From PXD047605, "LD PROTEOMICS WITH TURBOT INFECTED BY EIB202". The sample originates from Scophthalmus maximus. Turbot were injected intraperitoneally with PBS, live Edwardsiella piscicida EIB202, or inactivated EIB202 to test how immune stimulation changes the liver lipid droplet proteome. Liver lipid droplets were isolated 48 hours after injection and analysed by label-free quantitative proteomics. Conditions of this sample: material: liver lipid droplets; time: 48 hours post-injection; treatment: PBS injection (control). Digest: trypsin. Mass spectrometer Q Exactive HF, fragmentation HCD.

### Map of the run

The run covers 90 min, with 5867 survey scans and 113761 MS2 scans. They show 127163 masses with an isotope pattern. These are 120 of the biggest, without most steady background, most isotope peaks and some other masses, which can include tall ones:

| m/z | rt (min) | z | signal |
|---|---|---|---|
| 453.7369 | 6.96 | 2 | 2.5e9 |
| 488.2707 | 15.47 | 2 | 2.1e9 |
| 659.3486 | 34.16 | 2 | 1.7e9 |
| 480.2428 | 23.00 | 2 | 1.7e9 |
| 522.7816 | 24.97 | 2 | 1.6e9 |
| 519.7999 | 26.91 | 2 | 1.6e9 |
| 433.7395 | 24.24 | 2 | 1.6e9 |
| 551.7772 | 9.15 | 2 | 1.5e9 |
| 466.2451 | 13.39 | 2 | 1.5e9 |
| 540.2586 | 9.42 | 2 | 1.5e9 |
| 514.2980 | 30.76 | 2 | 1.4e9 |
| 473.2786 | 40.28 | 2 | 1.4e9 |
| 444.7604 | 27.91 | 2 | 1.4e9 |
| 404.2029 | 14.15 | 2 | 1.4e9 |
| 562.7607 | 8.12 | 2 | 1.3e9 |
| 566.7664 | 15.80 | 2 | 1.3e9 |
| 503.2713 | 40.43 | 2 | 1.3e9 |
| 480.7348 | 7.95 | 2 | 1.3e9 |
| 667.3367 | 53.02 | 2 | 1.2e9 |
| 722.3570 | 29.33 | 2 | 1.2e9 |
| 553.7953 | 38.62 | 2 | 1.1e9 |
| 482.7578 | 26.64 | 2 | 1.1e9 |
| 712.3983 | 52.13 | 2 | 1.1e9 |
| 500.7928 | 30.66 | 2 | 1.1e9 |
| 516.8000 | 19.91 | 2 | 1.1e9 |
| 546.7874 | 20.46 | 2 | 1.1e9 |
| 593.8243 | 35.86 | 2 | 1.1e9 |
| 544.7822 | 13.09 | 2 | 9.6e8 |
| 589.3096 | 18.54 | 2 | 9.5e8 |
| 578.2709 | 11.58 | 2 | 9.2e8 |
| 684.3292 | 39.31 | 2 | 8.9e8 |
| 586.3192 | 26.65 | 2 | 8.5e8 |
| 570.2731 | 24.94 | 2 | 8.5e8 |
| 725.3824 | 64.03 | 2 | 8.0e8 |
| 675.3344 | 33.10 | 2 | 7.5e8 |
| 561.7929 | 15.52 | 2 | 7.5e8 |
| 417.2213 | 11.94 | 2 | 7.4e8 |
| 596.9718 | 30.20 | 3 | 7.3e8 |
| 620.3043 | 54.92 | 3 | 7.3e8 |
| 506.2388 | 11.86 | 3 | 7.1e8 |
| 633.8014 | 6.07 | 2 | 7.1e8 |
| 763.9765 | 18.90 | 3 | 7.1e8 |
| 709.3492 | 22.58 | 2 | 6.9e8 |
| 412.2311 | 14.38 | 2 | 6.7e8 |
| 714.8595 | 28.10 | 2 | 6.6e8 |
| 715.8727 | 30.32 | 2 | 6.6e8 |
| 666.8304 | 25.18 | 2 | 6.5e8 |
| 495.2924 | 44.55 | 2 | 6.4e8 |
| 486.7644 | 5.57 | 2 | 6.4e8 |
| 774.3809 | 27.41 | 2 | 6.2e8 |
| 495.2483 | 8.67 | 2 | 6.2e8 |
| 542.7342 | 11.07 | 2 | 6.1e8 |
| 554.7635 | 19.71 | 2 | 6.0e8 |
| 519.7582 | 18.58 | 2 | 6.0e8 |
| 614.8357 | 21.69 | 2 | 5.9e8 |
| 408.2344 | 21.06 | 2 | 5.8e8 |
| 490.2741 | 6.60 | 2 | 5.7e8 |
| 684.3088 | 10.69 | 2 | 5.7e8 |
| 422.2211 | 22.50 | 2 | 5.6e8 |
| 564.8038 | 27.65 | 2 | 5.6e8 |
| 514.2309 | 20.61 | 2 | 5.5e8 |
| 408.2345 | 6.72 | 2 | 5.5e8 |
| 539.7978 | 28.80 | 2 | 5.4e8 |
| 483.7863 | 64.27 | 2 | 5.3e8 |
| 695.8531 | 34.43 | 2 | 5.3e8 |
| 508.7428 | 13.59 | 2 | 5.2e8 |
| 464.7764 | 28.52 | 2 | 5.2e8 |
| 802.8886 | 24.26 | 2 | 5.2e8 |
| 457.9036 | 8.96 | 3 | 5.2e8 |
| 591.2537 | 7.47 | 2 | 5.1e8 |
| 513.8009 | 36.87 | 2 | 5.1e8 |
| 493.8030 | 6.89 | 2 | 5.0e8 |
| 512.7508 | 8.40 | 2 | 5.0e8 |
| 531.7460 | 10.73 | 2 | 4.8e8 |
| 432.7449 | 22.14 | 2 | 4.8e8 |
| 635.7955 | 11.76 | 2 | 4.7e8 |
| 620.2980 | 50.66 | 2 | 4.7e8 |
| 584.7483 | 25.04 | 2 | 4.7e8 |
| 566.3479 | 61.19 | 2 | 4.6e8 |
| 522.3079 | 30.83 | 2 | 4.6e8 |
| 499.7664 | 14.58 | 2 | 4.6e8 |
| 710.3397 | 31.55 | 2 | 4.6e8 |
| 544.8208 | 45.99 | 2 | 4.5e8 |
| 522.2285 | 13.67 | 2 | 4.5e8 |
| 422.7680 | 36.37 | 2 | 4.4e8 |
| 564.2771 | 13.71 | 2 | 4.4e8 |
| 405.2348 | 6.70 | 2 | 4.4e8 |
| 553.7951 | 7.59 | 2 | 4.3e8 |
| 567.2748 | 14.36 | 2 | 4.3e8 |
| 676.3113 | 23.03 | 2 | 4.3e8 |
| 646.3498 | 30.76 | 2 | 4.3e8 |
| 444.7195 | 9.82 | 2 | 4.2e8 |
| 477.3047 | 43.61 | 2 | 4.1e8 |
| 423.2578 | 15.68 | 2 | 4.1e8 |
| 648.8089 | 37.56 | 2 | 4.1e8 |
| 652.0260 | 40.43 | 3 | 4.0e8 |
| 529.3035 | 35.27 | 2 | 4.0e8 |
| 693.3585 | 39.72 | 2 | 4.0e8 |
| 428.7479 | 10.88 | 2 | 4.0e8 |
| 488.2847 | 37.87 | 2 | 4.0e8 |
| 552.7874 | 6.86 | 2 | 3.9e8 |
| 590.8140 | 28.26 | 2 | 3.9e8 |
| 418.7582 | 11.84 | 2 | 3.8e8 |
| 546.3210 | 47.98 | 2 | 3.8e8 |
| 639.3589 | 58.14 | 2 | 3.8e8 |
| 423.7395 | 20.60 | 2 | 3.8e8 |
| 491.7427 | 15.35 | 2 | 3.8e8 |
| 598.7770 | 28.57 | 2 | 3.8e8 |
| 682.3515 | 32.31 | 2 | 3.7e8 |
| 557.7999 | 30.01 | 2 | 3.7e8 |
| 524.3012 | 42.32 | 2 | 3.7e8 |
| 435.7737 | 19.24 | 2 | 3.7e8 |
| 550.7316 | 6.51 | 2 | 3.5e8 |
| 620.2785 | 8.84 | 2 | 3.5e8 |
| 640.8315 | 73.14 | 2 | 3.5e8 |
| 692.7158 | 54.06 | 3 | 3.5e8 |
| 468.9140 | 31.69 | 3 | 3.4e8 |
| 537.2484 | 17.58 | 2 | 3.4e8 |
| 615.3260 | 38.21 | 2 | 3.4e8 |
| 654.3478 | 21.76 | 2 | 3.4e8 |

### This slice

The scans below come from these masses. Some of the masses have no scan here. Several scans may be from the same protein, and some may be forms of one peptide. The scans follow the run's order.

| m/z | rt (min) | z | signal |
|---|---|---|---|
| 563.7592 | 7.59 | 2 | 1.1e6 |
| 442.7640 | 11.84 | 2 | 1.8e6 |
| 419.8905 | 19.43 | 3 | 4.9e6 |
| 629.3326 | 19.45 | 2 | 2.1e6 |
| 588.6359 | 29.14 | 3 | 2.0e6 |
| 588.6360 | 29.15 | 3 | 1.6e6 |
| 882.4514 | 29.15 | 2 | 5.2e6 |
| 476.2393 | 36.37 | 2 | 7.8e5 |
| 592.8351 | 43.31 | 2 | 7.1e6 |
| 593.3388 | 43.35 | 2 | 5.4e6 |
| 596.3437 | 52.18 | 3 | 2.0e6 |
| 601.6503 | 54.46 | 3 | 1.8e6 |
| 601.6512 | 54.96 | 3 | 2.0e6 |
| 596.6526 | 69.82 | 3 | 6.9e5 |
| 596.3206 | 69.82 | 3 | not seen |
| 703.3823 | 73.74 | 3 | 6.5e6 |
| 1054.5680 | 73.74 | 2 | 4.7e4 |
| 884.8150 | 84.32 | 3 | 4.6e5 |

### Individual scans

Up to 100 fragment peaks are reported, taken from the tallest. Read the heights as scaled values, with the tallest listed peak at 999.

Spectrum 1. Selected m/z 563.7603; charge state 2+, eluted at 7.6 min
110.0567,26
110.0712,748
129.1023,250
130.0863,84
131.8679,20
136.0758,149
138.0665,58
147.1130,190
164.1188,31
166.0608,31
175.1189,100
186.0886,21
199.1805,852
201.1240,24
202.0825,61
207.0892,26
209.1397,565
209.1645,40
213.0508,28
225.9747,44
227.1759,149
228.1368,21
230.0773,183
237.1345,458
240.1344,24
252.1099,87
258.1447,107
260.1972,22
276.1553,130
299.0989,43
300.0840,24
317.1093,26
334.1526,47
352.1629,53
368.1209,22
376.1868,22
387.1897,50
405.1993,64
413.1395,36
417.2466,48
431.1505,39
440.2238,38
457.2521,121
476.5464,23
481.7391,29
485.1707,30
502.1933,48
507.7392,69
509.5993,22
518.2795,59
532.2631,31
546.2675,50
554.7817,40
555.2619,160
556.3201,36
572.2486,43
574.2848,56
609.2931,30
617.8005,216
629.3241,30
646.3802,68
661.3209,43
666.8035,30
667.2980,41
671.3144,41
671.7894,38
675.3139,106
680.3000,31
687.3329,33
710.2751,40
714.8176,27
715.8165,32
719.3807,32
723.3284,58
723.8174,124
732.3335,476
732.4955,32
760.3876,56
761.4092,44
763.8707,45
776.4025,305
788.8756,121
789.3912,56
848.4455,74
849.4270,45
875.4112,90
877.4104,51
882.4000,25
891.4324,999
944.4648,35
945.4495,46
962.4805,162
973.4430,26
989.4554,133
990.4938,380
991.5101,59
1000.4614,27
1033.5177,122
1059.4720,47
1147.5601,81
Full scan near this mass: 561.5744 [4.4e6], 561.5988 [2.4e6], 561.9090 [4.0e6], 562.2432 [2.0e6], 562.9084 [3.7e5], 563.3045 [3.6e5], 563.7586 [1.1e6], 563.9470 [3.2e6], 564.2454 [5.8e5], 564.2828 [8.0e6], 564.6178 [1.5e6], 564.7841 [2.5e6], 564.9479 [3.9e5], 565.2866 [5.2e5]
Rank 1: HNDVEDLER
P(correct): 0.90
From: Serine palmitoyltransferase 1 (F2P81_009294, A0A6A4T454)
Annotation:
- 175.1189: y1 +R
- 417.2466: y3 +LE
- 661.3209: y5 +ED
- 760.3876: y6 +V
- 875.4112: y7 +D
- 989.4554: y8 +N
- 252.1099: b2 +HN
- 710.2751: b6
- 110.0712: imm(H)
Further peaks fit a co-eluting peptide: LINDSNANSDKIEEK (3+, m/z 563.95): y1 147.1130, b2 227.1759, y2 276.1553, y3 405.1993, y4 518.2795, y5 646.3802, y6 761.4092, y8 962.4805, y9 1033.5177, y10 1147.5601

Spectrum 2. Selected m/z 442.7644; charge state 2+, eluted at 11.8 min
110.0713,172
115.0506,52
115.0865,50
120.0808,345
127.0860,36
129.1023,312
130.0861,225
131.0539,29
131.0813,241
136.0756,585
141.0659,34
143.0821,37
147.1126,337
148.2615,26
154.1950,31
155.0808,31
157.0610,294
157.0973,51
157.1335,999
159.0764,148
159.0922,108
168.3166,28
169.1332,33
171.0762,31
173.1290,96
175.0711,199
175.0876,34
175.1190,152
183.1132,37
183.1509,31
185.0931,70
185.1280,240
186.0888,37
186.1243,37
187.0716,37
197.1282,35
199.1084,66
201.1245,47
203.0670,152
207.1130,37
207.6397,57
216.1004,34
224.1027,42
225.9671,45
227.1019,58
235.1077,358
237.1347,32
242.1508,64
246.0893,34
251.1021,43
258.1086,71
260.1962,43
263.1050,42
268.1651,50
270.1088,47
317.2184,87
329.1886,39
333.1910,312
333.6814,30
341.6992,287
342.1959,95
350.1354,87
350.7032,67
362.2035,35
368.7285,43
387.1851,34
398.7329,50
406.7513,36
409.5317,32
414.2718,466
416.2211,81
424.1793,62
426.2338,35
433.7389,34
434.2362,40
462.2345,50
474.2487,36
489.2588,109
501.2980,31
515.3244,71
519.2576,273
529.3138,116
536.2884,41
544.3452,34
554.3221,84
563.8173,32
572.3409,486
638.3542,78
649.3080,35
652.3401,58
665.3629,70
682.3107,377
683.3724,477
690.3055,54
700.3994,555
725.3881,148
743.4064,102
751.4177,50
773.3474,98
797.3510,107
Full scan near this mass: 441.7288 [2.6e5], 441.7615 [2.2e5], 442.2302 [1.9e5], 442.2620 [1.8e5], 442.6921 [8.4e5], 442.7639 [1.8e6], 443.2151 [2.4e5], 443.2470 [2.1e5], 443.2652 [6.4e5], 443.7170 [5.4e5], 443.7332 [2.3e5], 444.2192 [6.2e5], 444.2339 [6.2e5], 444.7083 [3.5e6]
Rank 1: ALQGTPGLK
P(correct): 0.99
From: Serine palmitoyltransferase 1 (F2P81_009294, A0A6A4T454)
Annotation:
- 147.1126: y1 +K
- 260.1962: y2 +L
- 317.2184: y3 +G
- 414.2718: y4 +P
- 207.6397: y4++
- 515.3244: y5 +T
- 572.3409: y6 +G
- 700.3994: y7 +Q
- 350.7032: y7++
- 185.1280: b2 +AL
- 129.1023: y1-H2O
- 130.0861: y1-NH3
- 683.3724: y7-NH3
- 341.6992: y7-H2O++
- 398.7329: y8-NH3++
- 157.1335: a2
- 268.1651: internal PGL

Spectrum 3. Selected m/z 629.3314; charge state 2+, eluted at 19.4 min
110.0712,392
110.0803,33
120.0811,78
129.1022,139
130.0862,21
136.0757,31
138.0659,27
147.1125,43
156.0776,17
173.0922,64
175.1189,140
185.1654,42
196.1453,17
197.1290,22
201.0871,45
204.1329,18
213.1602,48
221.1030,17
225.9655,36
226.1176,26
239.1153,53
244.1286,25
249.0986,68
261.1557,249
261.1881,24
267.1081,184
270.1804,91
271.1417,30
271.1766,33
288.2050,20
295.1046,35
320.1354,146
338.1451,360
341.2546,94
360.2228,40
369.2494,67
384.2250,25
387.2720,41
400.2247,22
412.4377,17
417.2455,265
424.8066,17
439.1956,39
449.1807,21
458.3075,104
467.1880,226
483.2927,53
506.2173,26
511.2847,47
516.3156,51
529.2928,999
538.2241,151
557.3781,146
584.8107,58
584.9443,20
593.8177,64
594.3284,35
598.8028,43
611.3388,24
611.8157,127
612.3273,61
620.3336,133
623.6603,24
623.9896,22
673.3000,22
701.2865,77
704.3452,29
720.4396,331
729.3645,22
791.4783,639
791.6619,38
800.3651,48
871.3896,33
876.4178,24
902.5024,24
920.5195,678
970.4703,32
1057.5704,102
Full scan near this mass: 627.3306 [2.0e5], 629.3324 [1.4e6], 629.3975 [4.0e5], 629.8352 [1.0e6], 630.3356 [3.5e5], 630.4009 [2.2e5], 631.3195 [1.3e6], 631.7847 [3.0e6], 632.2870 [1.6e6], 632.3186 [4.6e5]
Rank 1: AEHEAYVAVLR
P(correct): 0.99
From: Dimethylarginine dimethylaminohydrolase 1 (DDAH1, A0A8D3BG13)
Annotation:
- 175.1189: y1 +R
- 288.2050: y2 +L
- 387.2720: y3 +V
- 458.3075: y4 +A
- 557.3781: y5 +V
- 720.4396: y6 +Y
- 791.4783: y7 +A
- 920.5195: y8 +E
- 1057.5704: y9 +H
- 529.2928: y9++
- 593.8177: y10++ +E
- 201.0871: b2 +AE
- 338.1451: b3 +H
- 467.1880: b4 +E
- 538.2241: b5 +A
- 701.2865: b6 +Y
- 800.3651: b7 +V
- 871.3896: b8 +A
- 970.4703: b9 +V
- 271.1766: y2-NH3
- 902.5024: y8-H2O
- 584.8107: y10-H2O++
- 320.1354: b3-H2O
- 449.1807: b4-H2O
- 173.0922: a2
- 439.1956: a4
- 620.3336: parent-H2O++
- 185.1654: internal VL-CO
- 213.1602: internal VL
- 239.1153: internal EH-CO
- 249.0986: internal EH-H2O
- 267.1081: internal EH
- 270.1804: internal VAV
- 110.0712: imm(H)
- 136.0757: imm(Y)

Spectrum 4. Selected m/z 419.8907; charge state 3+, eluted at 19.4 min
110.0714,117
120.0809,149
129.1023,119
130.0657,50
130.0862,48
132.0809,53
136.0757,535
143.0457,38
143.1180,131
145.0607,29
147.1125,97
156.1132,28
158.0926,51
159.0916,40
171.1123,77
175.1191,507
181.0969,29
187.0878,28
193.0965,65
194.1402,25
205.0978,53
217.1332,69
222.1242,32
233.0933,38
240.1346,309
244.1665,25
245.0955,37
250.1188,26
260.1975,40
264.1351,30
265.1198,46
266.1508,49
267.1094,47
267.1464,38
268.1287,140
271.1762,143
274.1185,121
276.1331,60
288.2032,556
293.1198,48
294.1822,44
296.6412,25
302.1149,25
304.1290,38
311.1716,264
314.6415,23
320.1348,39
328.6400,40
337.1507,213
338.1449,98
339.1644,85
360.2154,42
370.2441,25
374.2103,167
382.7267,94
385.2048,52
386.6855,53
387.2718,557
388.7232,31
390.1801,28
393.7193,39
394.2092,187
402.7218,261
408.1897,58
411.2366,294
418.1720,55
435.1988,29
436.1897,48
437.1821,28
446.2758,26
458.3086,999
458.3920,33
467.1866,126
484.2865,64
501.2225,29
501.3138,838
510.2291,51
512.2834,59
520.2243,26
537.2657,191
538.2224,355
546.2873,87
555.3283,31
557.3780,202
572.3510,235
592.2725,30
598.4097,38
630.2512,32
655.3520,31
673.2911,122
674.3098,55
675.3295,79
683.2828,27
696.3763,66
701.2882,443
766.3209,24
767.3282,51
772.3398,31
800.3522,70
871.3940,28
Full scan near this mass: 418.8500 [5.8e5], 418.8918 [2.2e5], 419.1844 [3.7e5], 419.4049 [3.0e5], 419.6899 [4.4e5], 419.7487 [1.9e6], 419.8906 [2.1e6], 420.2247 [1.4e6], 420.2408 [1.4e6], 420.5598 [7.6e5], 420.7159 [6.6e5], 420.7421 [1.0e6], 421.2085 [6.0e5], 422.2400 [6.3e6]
The same neutral mass as scan 3, at another charge and at about the same time. Recurring here: scan 3's b6, b7, b8, y1, y2, y3, y4 and y5.
Rank 1: AEHEAYVAVLR
P(correct): 0.99
From: Dimethylarginine dimethylaminohydrolase 1 (DDAH1, A0A8D3BG13)
Annotation:
- 175.1191: y1 +R
- 288.2032: y2 +L
- 387.2718: y3 +V
- 194.1402: y3++
- 458.3086: y4 +A
- 557.3780: y5 +V
- 338.1449: b3 +AEH
- 467.1866: b4 +E
- 538.2224: b5 +A
- 701.2882: b6 +Y
- 800.3522: b7 +V
- 871.3940: b8 +A
- 158.0926: y1-NH3
- 271.1762: y2-NH3
- 370.2441: y3-NH3
- 320.1348: b3-H2O
- 683.2828: b6-H2O
- 510.2291: a5
- 673.2911: a6
- 143.1180: internal VA-CO
- 171.1123: internal VA
- 267.1094: internal EH
- 110.0714: imm(H)
- 136.0757: imm(Y)

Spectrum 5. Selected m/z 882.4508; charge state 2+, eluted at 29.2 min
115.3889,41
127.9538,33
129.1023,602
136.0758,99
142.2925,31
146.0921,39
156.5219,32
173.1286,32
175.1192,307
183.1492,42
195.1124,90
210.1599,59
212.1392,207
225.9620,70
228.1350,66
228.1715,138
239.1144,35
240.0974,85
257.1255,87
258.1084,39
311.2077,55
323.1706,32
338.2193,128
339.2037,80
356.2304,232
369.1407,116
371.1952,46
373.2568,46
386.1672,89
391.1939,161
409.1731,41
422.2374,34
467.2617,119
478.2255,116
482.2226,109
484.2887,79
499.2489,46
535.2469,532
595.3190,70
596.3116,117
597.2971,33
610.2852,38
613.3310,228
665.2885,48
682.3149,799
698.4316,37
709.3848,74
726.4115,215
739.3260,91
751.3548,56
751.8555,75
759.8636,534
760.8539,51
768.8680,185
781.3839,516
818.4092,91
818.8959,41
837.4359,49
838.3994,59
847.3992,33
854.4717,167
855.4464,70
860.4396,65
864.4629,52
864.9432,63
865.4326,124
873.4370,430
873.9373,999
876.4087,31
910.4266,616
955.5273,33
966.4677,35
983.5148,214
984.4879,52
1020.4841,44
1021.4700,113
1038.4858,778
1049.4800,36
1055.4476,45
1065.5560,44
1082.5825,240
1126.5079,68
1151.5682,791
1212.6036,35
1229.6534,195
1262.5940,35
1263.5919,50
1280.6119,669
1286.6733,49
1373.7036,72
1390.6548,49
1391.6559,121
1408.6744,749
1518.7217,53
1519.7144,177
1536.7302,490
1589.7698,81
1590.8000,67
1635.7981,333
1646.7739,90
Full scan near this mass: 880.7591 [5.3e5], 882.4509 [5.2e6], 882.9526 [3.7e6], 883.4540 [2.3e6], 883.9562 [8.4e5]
Rank 1: KVQQELQEVFGSSER
P(correct): 0.90
Annotation:
- 175.1192: y1 +R
- 391.1939: y3 +SE
- 478.2255: y4 +S
- 535.2469: y5 +G
- 682.3149: y6 +F
- 781.3839: y7 +V
- 910.4266: y8 +E
- 1038.4858: y9 +Q
- 1151.5682: y10 +L
- 1280.6119: y11 +E
- 1408.6744: y12 +Q
- 1536.7302: y13 +Q
- 768.8680: y13++
- 1635.7981: y14 +V
- 818.4092: y14++
- 228.1715: b2 +KV
- 356.2304: b3 +Q
- 484.2887: b4 +Q
- 613.3310: b5 +E
- 726.4115: b6 +L
- 854.4717: b7 +Q
- 983.5148: b8 +E
- 1082.5825: b9 +V
- 1229.6534: b10 +F
- 1286.6733: b11 +G
- 1373.7036: b12 +S
- 1589.7698: b14 +SE
- 665.2885: y6-NH3
- 1020.4841: y9-H2O
- 1262.5940: y11-H2O
- 1263.5919: y11-NH3
- 1390.6548: y12-H2O
- 1391.6559: y12-NH3
- 1518.7217: y13-H2O
- 1519.7144: y13-NH3
- 759.8636: y13-H2O++
- 210.1599: b2-H2O
- 338.2193: b3-H2O
- 339.2037: b3-NH3
- 467.2617: b4-NH3
- 595.3190: b5-H2O
- 709.3848: b6-NH3
- 1065.5560: b9-NH3
- 955.5273: a8
- 873.4370: parent-H2O++
- 873.9373: parent-NH3++
- 228.1350: internal VQ
- 240.0974: internal QE-H2O
- 257.1255: internal QQ
- 258.1084: internal QE
- 371.1952: internal QEL
- 386.1672: internal QQE
- 499.2489: internal QQEL

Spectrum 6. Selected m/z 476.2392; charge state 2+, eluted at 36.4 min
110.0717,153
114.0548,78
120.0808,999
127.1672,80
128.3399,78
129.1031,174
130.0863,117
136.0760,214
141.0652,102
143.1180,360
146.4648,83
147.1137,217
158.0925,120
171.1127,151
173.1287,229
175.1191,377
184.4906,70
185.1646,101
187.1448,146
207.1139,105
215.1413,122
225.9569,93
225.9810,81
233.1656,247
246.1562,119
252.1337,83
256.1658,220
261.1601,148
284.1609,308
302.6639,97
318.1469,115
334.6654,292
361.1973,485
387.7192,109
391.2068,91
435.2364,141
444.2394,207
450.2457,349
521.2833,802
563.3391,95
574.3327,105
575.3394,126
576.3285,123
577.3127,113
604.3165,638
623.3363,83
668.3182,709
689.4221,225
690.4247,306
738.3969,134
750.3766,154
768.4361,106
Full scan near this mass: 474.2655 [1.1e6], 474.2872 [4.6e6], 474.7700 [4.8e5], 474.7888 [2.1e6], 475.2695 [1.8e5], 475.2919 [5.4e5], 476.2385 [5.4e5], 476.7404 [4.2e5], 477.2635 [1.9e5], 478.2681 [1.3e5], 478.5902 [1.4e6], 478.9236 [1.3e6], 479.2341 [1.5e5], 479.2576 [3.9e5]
Rank 1: (ac)-AGLM(ox)AGFAR
P(correct): 0.99
From: Dimethylarginine dimethylaminohydrolase 1 (DDAH1, A0A8D3BG13)
Annotation:
- 175.1191: y1 +R
- 246.1562: y2 +A
- 450.2457: y4 +GF
- 521.2833: y5 +A
- 668.3182: y6 +M(ox)
- 334.6654: y6++
- 391.2068: y7++ +L
- 114.0548: b1 +(ac)-A
- 284.1609: b3 +GL
- 158.0925: y1-NH3
- 604.3165: y6-CH4SO
- 302.6639: y6-CH4SO++
- 256.1658: a3
- 444.2394: parent-CH4SO++
- 143.1180: internal GL-CO
- 171.1127: internal GL
- 318.1469: internal GLM(ox)
- 120.0808: imm(F)

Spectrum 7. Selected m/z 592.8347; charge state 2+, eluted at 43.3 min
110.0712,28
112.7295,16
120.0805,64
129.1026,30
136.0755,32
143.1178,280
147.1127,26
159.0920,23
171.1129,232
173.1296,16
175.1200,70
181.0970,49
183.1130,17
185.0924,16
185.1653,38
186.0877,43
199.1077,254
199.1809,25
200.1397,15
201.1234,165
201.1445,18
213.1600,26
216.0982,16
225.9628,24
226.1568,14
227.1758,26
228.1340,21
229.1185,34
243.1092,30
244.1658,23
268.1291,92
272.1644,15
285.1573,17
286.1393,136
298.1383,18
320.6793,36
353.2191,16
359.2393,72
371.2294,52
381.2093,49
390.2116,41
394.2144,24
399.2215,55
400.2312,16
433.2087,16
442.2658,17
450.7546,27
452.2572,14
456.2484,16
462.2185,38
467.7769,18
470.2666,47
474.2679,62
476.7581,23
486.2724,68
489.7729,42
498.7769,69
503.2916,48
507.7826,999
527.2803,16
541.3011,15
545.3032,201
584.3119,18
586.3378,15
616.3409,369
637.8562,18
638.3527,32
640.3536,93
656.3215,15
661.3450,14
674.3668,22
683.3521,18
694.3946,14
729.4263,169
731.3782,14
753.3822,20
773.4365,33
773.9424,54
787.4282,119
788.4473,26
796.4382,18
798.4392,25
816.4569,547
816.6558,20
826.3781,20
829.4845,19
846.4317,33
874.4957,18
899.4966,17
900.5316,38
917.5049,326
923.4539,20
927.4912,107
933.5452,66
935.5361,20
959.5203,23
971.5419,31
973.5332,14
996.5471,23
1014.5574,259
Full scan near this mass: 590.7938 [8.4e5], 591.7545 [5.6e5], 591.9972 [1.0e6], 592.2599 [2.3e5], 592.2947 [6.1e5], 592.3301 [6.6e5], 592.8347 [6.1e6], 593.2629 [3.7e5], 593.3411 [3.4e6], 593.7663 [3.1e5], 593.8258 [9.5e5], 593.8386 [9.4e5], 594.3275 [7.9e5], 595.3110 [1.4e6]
Rank 1: GIPTSLAADALR
P(correct): 0.99
From: Dimethylarginine dimethylaminohydrolase 1 (DDAH1, A0A8D3BG13)
Annotation:
- 175.1200: y1 +R
- 359.2393: y3 +AL
- 474.2679: y4 +D
- 545.3032: y5 +A
- 616.3409: y6 +A
- 729.4263: y7 +L
- 816.4569: y8 +S
- 917.5049: y9 +T
- 1014.5574: y10 +P
- 507.7826: y10++
- 171.1129: b2 +GI
- 456.2484: b5 +PTS
- 798.4392: y8-H2O
- 899.4966: y9-H2O
- 996.5471: y10-H2O
- 498.7769: y10-H2O++
- 143.1178: a2
- 173.1296: internal SL-CO
- 181.0970: internal PT-H2O
- 183.1130: internal SL-H2O
- 199.1077: internal PT
- 201.1234: internal SL
- 268.1291: internal PTS-H2O
- 286.1393: internal PTS
- 399.2215: internal IPTS
- 541.3011: internal PTSLAA

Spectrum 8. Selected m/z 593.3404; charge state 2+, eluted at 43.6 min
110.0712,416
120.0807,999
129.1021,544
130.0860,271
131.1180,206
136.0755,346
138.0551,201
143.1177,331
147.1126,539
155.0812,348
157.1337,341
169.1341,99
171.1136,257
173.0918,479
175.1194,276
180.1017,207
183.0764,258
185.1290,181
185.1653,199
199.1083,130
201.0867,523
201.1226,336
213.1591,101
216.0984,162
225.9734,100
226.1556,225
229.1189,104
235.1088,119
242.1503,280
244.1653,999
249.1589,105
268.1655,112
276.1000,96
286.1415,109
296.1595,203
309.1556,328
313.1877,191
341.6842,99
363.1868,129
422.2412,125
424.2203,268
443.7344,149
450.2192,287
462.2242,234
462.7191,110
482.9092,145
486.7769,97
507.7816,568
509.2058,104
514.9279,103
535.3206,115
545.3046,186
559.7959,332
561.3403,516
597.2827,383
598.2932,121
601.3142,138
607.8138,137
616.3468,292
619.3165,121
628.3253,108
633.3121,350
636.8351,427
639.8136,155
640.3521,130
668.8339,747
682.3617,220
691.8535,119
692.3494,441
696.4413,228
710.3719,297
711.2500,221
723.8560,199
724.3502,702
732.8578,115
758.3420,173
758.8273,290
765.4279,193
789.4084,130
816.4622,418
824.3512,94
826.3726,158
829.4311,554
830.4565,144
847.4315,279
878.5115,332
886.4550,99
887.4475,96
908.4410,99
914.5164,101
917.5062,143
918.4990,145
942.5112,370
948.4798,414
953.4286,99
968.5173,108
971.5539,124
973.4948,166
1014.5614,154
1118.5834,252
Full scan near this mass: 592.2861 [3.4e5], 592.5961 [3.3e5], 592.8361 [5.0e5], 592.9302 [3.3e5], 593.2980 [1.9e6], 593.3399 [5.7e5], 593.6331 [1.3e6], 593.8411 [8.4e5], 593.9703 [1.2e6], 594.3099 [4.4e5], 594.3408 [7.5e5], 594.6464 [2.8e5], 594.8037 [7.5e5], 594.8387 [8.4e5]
Rank 1: GIPTSLAADALR with an M+1 precursor
P(correct): 0.70
From: Dimethylarginine dimethylaminohydrolase 1 (DDAH1, A0A8D3BG13), if the peptide is right
Annotation:
- 175.1194: y1 +R
- 545.3046: y5
- 616.3468: y6 +A
- 816.4622: y8 +SL
- 917.5062: y9 +T
- 1014.5614: y10 +P
- 507.7816: y10++
- 171.1136: b2 +GI
- 268.1655: b3 +P
- 143.1177: a2

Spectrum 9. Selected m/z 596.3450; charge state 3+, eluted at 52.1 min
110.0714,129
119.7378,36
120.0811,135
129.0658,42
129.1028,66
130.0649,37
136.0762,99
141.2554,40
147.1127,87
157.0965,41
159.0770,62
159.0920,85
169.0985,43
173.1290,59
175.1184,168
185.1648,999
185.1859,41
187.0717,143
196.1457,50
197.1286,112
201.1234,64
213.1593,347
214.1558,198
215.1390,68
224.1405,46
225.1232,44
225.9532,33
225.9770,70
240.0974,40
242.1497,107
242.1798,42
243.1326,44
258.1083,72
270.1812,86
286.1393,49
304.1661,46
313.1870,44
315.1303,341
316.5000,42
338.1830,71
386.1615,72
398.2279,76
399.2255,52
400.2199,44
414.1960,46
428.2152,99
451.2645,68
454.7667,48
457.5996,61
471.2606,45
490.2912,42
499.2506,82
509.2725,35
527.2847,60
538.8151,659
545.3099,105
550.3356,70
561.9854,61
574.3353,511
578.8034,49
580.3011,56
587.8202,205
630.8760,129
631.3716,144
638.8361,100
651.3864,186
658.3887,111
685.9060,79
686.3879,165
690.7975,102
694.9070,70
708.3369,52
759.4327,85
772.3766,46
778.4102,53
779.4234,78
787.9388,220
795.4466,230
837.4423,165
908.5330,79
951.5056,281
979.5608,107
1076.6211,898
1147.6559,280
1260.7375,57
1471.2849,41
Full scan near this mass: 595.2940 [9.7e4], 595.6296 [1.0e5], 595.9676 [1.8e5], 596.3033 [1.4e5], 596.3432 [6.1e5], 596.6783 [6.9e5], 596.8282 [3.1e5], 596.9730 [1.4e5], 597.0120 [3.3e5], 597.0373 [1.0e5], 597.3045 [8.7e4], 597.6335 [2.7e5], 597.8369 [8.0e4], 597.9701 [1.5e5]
Rank 1: LVGEQIAPALHLQLER
P(correct): 0.99
From: Serine palmitoyltransferase 1 (F2P81_009294, A0A6A4T454)
Annotation:
- 175.1184: y1 +R
- 304.1661: y2 +E
- 545.3099: y4 +QL
- 658.3887: y5 +L
- 795.4466: y6 +H
- 398.2279: y6++
- 908.5330: y7 +L
- 454.7667: y7++
- 979.5608: y8 +A
- 490.2912: y8++
- 1076.6211: y9 +P
- 538.8151: y9++
- 1147.6559: y10 +A
- 574.3353: y10++
- 1260.7375: y11 +I
- 630.8760: y11++
- 694.9070: y12++ +Q
- 759.4327: y13++ +E
- 787.9388: y14++ +G
- 213.1593: b2 +LV
- 270.1812: b3 +G
- 399.2255: b4 +E
- 527.2847: b5 +Q
- 685.9060: b13++
- 400.2199: y3-NH3
- 778.4102: y6-NH3
- 686.3879: y12-NH3++
- 779.4234: y14-NH3++
- 509.2725: b5-H2O
- 185.1648: a2
- 129.1028: internal VG-CO
- 157.0965: internal VG
- 159.0770: internal GE-CO
- 169.0985: internal AP
- 187.0717: internal GE
- 215.1390: internal LE-CO
- 225.1232: internal LE-H2O
- 240.0974: internal EQ-H2O
- 243.1326: internal LE
- 258.1083: internal EQ
- 286.1393: internal VGE
- 313.1870: internal QIA
- 315.1303: internal GEQ
- 414.1960: internal VGEQ
- 428.2152: internal GEQI
- 110.0714: imm(H)
Further peaks fit a co-eluting peptide: QINWTVLYR (2+, m/z 596.83): b2 242.1497, y2 338.1830, y3 451.2645, y4 550.3356, y5 651.3864, y7 951.5056

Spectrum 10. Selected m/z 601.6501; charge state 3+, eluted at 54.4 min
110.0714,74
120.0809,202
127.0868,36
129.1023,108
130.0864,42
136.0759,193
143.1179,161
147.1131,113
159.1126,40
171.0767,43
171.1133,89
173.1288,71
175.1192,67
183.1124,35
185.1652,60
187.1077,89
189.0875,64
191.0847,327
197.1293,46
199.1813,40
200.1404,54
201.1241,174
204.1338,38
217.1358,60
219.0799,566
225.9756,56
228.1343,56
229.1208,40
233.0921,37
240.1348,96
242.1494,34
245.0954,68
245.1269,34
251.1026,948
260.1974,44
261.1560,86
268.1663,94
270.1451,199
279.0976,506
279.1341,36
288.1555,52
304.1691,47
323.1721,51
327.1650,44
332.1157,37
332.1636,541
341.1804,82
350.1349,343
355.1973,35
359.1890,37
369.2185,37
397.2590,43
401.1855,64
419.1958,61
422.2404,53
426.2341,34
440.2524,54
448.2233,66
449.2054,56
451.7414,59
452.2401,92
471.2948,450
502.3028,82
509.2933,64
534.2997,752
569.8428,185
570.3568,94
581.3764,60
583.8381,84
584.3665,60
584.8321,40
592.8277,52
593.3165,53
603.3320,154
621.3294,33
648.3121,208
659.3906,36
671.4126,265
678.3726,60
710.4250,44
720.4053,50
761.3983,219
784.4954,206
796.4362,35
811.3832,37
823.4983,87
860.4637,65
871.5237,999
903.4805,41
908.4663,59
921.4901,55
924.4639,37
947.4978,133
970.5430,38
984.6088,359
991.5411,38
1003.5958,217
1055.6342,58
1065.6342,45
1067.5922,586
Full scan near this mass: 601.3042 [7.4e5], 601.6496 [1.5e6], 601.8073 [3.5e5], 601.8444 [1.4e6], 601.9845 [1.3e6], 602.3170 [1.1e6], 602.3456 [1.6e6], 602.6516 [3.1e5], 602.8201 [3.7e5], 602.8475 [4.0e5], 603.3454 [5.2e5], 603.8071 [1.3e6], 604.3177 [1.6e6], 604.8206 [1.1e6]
Rank 1: DYAVSTVPM(ox)LEALHLK
P(correct): 0.99
From: Dimethylarginine dimethylaminohydrolase 1 (DDAH1, A0A8D3BG13)
Annotation:
- 147.1131: y1 +K
- 260.1974: y2 +L
- 397.2590: y3 +H
- 581.3764: y5 +AL
- 710.4250: y6 +E
- 823.4983: y7 +L
- 970.5430: y8 +M(ox)
- 1067.5922: y9 +P
- 534.2997: y9++
- 583.8381: y10++ +V
- 279.0976: b2 +DY
- 350.1349: b3 +A
- 449.2054: b4 +V
- 129.1023: y1-H2O
- 130.0864: y1-NH3
- 1003.5958: y9-CH4SO
- 502.3028: y9-CH4SO++
- 251.1026: a2
- 270.1451: internal VST-H2O
- 288.1555: internal VST
- 110.0714: imm(H)
- 136.0759: imm(Y)
Further peaks fit a co-eluting peptide: M(ox)AISLSLPLGGK (2+, m/z 601.84): y2 204.1338, b2 219.0799, y3 261.1560, b3 332.1636, b4 419.1958, y5 471.2948, y7 671.4126, y8 784.4954, y9 871.5237, y10 984.6088

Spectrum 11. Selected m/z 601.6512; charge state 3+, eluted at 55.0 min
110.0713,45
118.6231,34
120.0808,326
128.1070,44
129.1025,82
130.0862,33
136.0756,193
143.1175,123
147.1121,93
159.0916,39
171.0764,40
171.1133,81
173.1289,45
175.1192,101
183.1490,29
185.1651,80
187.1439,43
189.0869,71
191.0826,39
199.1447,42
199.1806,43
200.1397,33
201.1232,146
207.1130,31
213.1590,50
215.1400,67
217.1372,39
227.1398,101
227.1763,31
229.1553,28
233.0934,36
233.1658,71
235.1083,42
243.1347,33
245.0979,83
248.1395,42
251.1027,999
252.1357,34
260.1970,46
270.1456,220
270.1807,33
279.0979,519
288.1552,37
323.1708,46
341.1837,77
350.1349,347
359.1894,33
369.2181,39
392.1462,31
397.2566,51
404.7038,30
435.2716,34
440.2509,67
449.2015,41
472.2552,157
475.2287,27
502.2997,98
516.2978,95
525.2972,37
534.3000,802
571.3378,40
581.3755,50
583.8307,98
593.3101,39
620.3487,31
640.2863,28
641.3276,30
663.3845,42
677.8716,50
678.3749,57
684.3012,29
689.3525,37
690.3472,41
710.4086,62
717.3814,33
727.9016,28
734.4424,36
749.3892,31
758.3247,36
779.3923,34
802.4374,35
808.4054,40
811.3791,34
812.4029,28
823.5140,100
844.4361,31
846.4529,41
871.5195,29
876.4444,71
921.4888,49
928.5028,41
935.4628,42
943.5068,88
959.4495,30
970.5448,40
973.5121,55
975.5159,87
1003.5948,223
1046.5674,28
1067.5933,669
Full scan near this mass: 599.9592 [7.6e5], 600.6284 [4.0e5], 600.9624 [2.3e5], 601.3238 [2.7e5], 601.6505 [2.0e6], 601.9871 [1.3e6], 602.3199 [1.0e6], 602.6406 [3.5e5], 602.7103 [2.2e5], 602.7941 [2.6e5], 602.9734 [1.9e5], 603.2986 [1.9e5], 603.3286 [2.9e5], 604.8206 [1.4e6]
Same precursor as scan 10. The peaks in common include scan 10's y3, y5, y6, y7, y8, y9, y9++ and y10++.
Rank 1: DYAVSTVPM(ox)LEALHLK
P(correct): 0.99
From: Dimethylarginine dimethylaminohydrolase 1 (DDAH1, A0A8D3BG13)
Annotation:
- 147.1121: y1 +K
- 260.1970: y2 +L
- 397.2566: y3 +H
- 581.3755: y5 +AL
- 710.4086: y6 +E
- 823.5140: y7 +L
- 970.5448: y8 +M(ox)
- 1067.5933: y9 +P
- 534.3000: y9++
- 583.8307: y10++ +V
- 677.8716: y12++ +ST
- 279.0979: b2 +DY
- 350.1349: b3 +A
- 449.2015: b4 +V
- 129.1025: y1-H2O
- 130.0862: y1-NH3
- 1003.5948: y9-CH4SO
- 502.2997: y9-CH4SO++
- 525.2972: y9-H2O++
- 251.1027: a2
- 143.1175: internal AV-CO
- 171.0764: internal ST-H2O
- 171.1133: internal AV
- 173.1289: internal TV-CO
- 189.0869: internal ST
- 201.1232: internal TV
- 207.1130: internal YA-CO
- 215.1400: internal LE-CO
- 235.1083: internal YA
- 243.1347: internal LE
- 245.0979: internal PM(ox)
- 270.1456: internal VST-H2O
- 288.1552: internal VST
- 435.2716: internal ALHL
- 110.0713: imm(H)
- 136.0756: imm(Y)
- 678.3749: y12++ 13C

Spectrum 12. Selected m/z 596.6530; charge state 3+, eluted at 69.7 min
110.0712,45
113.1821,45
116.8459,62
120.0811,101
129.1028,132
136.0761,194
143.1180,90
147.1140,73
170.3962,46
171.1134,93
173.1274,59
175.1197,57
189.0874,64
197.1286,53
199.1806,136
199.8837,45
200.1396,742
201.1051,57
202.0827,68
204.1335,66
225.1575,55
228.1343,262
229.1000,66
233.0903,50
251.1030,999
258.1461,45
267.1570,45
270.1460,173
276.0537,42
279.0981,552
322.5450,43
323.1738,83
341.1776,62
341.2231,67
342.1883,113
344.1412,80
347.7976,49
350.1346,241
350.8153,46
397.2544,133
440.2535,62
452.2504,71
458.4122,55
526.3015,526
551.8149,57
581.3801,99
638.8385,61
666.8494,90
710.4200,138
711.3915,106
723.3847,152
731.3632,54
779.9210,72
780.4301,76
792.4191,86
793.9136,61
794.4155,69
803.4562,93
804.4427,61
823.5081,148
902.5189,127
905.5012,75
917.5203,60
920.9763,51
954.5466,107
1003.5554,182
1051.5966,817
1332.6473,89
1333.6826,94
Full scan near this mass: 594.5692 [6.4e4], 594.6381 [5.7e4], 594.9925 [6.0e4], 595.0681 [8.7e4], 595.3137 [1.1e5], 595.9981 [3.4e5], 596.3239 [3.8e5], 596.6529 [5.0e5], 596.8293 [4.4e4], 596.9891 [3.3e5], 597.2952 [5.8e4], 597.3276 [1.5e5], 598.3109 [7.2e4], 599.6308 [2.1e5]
Rank 1: DYAVSTVPMLEALHLK with an M+1 precursor
P(correct): 0.99
From: Dimethylarginine dimethylaminohydrolase 1 (DDAH1, A0A8D3BG13)
Annotation:
- 147.1140: y1 +K
- 397.2544: y3 +HL
- 581.3801: y5 +AL
- 710.4200: y6 +E
- 823.5081: y7 +L
- 954.5466: y8 +M
- 1051.5966: y9 +P
- 526.3015: y9++
- 279.0981: b2 +DY
- 350.1346: b3 +A
- 129.1028: y1-H2O
- 251.1030: a2
- 143.1180: internal AV-CO
- 171.1134: internal AV
- 189.0874: internal ST
- 197.1286: internal VP
- 201.1051: internal PM-CO
- 229.1000: internal PM
- 258.1461: internal AVS
- 110.0712: imm(H)
- 136.0761: imm(Y)

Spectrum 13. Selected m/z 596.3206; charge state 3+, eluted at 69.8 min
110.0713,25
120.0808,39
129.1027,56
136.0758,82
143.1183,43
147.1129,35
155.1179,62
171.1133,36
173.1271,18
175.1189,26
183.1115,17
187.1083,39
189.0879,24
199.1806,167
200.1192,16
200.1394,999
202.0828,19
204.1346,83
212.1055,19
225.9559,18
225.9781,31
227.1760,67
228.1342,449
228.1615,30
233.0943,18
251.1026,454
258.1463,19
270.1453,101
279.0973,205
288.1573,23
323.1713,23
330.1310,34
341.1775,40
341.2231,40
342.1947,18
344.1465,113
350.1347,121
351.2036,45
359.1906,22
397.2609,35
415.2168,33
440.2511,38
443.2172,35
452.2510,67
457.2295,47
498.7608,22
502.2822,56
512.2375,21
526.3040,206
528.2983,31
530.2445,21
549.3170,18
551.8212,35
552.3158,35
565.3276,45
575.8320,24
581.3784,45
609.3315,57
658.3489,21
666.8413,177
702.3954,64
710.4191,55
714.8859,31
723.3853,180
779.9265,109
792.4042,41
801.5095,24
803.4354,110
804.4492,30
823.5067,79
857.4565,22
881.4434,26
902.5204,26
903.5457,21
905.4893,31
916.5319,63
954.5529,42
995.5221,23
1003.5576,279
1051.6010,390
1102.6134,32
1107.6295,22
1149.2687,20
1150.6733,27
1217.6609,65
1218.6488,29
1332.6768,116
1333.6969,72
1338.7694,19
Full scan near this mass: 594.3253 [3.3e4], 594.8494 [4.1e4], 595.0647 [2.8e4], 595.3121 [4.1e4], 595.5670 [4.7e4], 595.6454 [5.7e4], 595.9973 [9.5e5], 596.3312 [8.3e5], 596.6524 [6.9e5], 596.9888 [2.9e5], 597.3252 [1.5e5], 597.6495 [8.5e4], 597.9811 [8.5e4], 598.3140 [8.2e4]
Against scan 10, the neutral mass is about 15.99 Da lighter. The peaks in common include scan 10's b2, b3, y1, y3, y5, y6 and y7. Shifted by that mass, divided by the ion's charge: scan 10's y8 to 954.5529, y9 to 1051.6010, y9++ to 526.3040, y10++ to 575.8320.
Rank 1: DYAVSTVPMLEALHLK
P(correct): 0.99
From: Dimethylarginine dimethylaminohydrolase 1 (DDAH1, A0A8D3BG13)
Annotation:
- 147.1129: y1 +K
- 397.2609: y3 +HL
- 581.3784: y5 +AL
- 710.4191: y6 +E
- 823.5067: y7 +L
- 954.5529: y8 +M
- 1051.6010: y9 +P
- 526.3040: y9++
- 1150.6733: y10 +V
- 575.8320: y10++
- 1338.7694: y12 +ST
- 279.0973: b2 +DY
- 350.1347: b3 +A
- 129.1027: y1-H2O
- 251.1026: a2
- 258.1463: internal AVS
- 270.1453: internal VST-H2O
- 288.1573: internal VST
- 110.0713: imm(H)
- 136.0758: imm(Y)

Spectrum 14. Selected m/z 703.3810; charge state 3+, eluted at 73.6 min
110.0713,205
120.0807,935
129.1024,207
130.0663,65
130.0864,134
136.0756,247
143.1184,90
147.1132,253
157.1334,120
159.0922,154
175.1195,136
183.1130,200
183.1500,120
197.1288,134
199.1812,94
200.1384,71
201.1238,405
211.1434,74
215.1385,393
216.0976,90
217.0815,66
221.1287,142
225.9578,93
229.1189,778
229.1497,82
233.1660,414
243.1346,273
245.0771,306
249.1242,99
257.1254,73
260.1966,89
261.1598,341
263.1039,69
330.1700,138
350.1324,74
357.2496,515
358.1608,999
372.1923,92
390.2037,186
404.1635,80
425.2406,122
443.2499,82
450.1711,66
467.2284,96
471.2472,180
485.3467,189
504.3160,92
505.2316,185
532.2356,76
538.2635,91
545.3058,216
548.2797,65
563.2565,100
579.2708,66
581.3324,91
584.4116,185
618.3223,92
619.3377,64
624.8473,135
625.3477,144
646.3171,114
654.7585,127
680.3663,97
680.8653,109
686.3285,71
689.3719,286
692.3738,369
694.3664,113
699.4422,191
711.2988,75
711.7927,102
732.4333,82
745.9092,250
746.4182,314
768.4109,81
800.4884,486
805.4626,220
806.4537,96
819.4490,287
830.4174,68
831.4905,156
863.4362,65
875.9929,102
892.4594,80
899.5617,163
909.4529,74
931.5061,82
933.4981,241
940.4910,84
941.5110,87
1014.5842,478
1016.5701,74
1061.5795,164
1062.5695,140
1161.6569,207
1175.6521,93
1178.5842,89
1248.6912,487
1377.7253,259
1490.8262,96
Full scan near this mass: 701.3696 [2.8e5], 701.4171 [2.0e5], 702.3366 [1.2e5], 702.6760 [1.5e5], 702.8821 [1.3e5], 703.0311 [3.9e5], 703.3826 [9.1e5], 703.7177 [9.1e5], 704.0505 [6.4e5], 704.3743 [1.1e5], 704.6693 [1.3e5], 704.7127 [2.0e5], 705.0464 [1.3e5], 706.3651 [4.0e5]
Rank 1: LDELFLESFDVTDVKPLK
P(correct): 0.90
From: RNA-binding protein PNO1 (F2P81_020440, A0A6A4S577)
Annotation:
- 147.1132: y1 +K
- 260.1966: y2 +L
- 357.2496: y3 +P
- 485.3467: y4 +K
- 584.4116: y5 +V
- 699.4422: y6 +D
- 800.4884: y7 +T
- 899.5617: y8 +V
- 1014.5842: y9 +D
- 1161.6569: y10 +F
- 581.3324: y10++
- 1248.6912: y11 +S
- 624.8473: y11++
- 1377.7253: y12 +E
- 689.3719: y12++
- 1490.8262: y13 +L
- 745.9092: y13++
- 819.4490: y14++ +F
- 875.9929: y15++ +L
- 940.4910: y16++ +E
- 229.1189: b2 +LD
- 358.1608: b3 +E
- 471.2472: b4 +L
- 618.3223: b5 +F
- 129.1024: y1-H2O
- 130.0864: y1-NH3
- 680.3663: y12-H2O++
- 680.8653: y12-NH3++
- 931.5061: y16-H2O++
- 201.1238: a2
- 330.1700: a3
- 443.2499: a4
- 183.1500: internal PL-CO
- 211.1434: internal PL
- 215.1385: internal EL-CO
- 217.0815: internal ES
- 233.1660: internal LF-CO
- 243.1346: internal EL
- 245.0771: internal DE
- 261.1598: internal LF
- 263.1039: internal FD
- 372.1923: internal ELF-H2O
- 390.2037: internal ELF
- 505.2316: internal DELF
- 120.0807: imm(F)
- 625.3477: y11++ 13C

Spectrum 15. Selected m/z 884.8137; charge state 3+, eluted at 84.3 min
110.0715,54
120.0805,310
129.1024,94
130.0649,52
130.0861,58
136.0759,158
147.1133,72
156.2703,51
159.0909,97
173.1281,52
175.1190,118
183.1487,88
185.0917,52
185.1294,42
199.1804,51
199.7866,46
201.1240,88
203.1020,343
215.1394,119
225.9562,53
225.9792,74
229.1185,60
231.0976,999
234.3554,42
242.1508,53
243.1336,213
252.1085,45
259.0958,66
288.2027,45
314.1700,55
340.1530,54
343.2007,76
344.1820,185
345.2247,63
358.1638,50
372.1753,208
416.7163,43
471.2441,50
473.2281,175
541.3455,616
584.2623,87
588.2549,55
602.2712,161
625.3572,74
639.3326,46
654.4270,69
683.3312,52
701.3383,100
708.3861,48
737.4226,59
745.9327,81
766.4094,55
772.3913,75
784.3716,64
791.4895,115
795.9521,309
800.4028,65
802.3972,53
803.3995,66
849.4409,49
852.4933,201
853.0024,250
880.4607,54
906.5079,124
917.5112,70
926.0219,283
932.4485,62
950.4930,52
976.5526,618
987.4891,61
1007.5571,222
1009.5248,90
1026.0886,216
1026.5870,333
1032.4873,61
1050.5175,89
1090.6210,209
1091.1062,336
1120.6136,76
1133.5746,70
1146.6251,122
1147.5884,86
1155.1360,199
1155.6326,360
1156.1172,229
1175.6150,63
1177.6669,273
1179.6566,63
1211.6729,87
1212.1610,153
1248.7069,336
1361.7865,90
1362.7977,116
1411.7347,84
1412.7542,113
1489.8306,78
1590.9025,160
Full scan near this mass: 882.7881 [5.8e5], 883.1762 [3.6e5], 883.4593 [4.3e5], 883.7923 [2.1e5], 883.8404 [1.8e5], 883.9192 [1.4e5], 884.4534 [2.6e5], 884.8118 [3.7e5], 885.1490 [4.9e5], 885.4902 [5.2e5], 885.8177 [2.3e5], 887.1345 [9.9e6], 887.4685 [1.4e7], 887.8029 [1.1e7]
Rank 1: TEIEEVTFITQLAGLTDHIPVGLR
P(correct): 0.99
From: sphingomyelin phosphodiesterase (smpd5, A0A2U9AYL0)
Annotation:
- 175.1190: y1 +R
- 288.2027: y2 +L
- 345.2247: y3 +G
- 541.3455: y5 +PV
- 654.4270: y6 +I
- 791.4895: y7 +H
- 906.5079: y8 +D
- 1007.5571: y9 +T
- 1177.6669: y11 +GL
- 1248.7069: y12 +A
- 1361.7865: y13 +L
- 1489.8306: y14 +Q
- 1590.9025: y15 +T
- 795.9521: y15++
- 852.4933: y16++ +I
- 926.0219: y17++ +F
- 976.5526: y18++ +T
- 1026.0886: y19++ +V
- 1090.6210: y20++ +E
- 1155.1360: y21++ +E
- 1211.6729: y22++ +I
- 231.0976: b2 +TE
- 344.1820: b3 +I
- 473.2281: b4 +E
- 602.2712: b5 +E
- 701.3383: b6 +V
- 917.5112: y17-NH3++
- 1146.6251: y21-NH3++
- 584.2623: b5-H2O
- 683.3312: b6-H2O
- 784.3716: b7-H2O
- 203.1020: a2
- 173.1281: internal VT-CO
- 185.1294: internal LA
- 201.1240: internal VT
- 215.1394: internal IT
- 229.1185: internal EV
- 242.1508: internal QL
- 243.1336: internal EI
- 340.1530: internal EEV-H2O
- 343.2007: internal ITQ
- 358.1638: internal EEV
- 372.1753: internal EIE
- 471.2441: internal IEEV
- 110.0715: imm(H)
- 120.0805: imm(F)
- 853.0024: y16++ 13C
- 1026.5870: y19++ 13C
- 1155.6326: y21++ 13C
- 1362.7977: y13 13C

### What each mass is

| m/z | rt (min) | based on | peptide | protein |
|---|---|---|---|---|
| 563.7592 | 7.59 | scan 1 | HNDVEDLER | Serine palmitoyltransferase 1 (A0A6A4T454) |
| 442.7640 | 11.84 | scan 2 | ALQGTPGLK | Serine palmitoyltransferase 1 (A0A6A4T454) |
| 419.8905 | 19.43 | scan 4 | AEHEAYVAVLR | DDAH1 |
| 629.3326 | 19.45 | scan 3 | AEHEAYVAVLR | DDAH1 |
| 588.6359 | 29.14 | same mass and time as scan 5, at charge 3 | KVQQELQEVFGSSER | - |
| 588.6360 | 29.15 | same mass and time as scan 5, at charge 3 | KVQQELQEVFGSSER | - |
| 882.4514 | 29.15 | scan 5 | KVQQELQEVFGSSER | - |
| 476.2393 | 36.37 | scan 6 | (ac)-AGLM(ox)AGFAR | DDAH1 |
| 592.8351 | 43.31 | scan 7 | GIPTSLAADALR | DDAH1 |
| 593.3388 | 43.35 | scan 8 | GIPTSLAADALR with an M+1 precursor (uncertain) | DDAH1, if the peptide is right |
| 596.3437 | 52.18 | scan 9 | LVGEQIAPALHLQLER | Serine palmitoyltransferase 1 (A0A6A4T454) |
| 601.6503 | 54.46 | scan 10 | DYAVSTVPM(ox)LEALHLK | DDAH1 |
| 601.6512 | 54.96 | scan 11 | DYAVSTVPM(ox)LEALHLK | DDAH1 |
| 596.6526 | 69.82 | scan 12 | DYAVSTVPMLEALHLK with an M+1 precursor | DDAH1 |
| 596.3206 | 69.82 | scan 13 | DYAVSTVPMLEALHLK | DDAH1 |
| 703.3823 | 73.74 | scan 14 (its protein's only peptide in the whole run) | LDELFLESFDVTDVKPLK | RNA-binding protein PNO1 (A0A6A4S577) (rests on one peptide) |
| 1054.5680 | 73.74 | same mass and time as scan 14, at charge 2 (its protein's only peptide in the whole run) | LDELFLESFDVTDVKPLK | RNA-binding protein PNO1 (A0A6A4S577) (rests on one peptide) |
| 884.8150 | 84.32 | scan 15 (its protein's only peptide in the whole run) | TEIEEVTFITQLAGLTDHIPVGLR | smpd5 (rests on one peptide) |

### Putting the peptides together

- Scans 1, 2 and 9: 3 peptides of Serine palmitoyltransferase 1 (F2P81_009294, A0A6A4T454). These scans cover residues 210-218 and 375-399 of its 472 residues.
- Scans 3, 4, 6, 7, 10, 11, 12 and 13: 4 peptides of Dimethylarginine dimethylaminohydrolase 1 (DDAH1, A0A8D3BG13). These scans cover residues 2-10, 18-29, 42-52 and 157-172 of its 282 residues. Scan 8 may belong here too.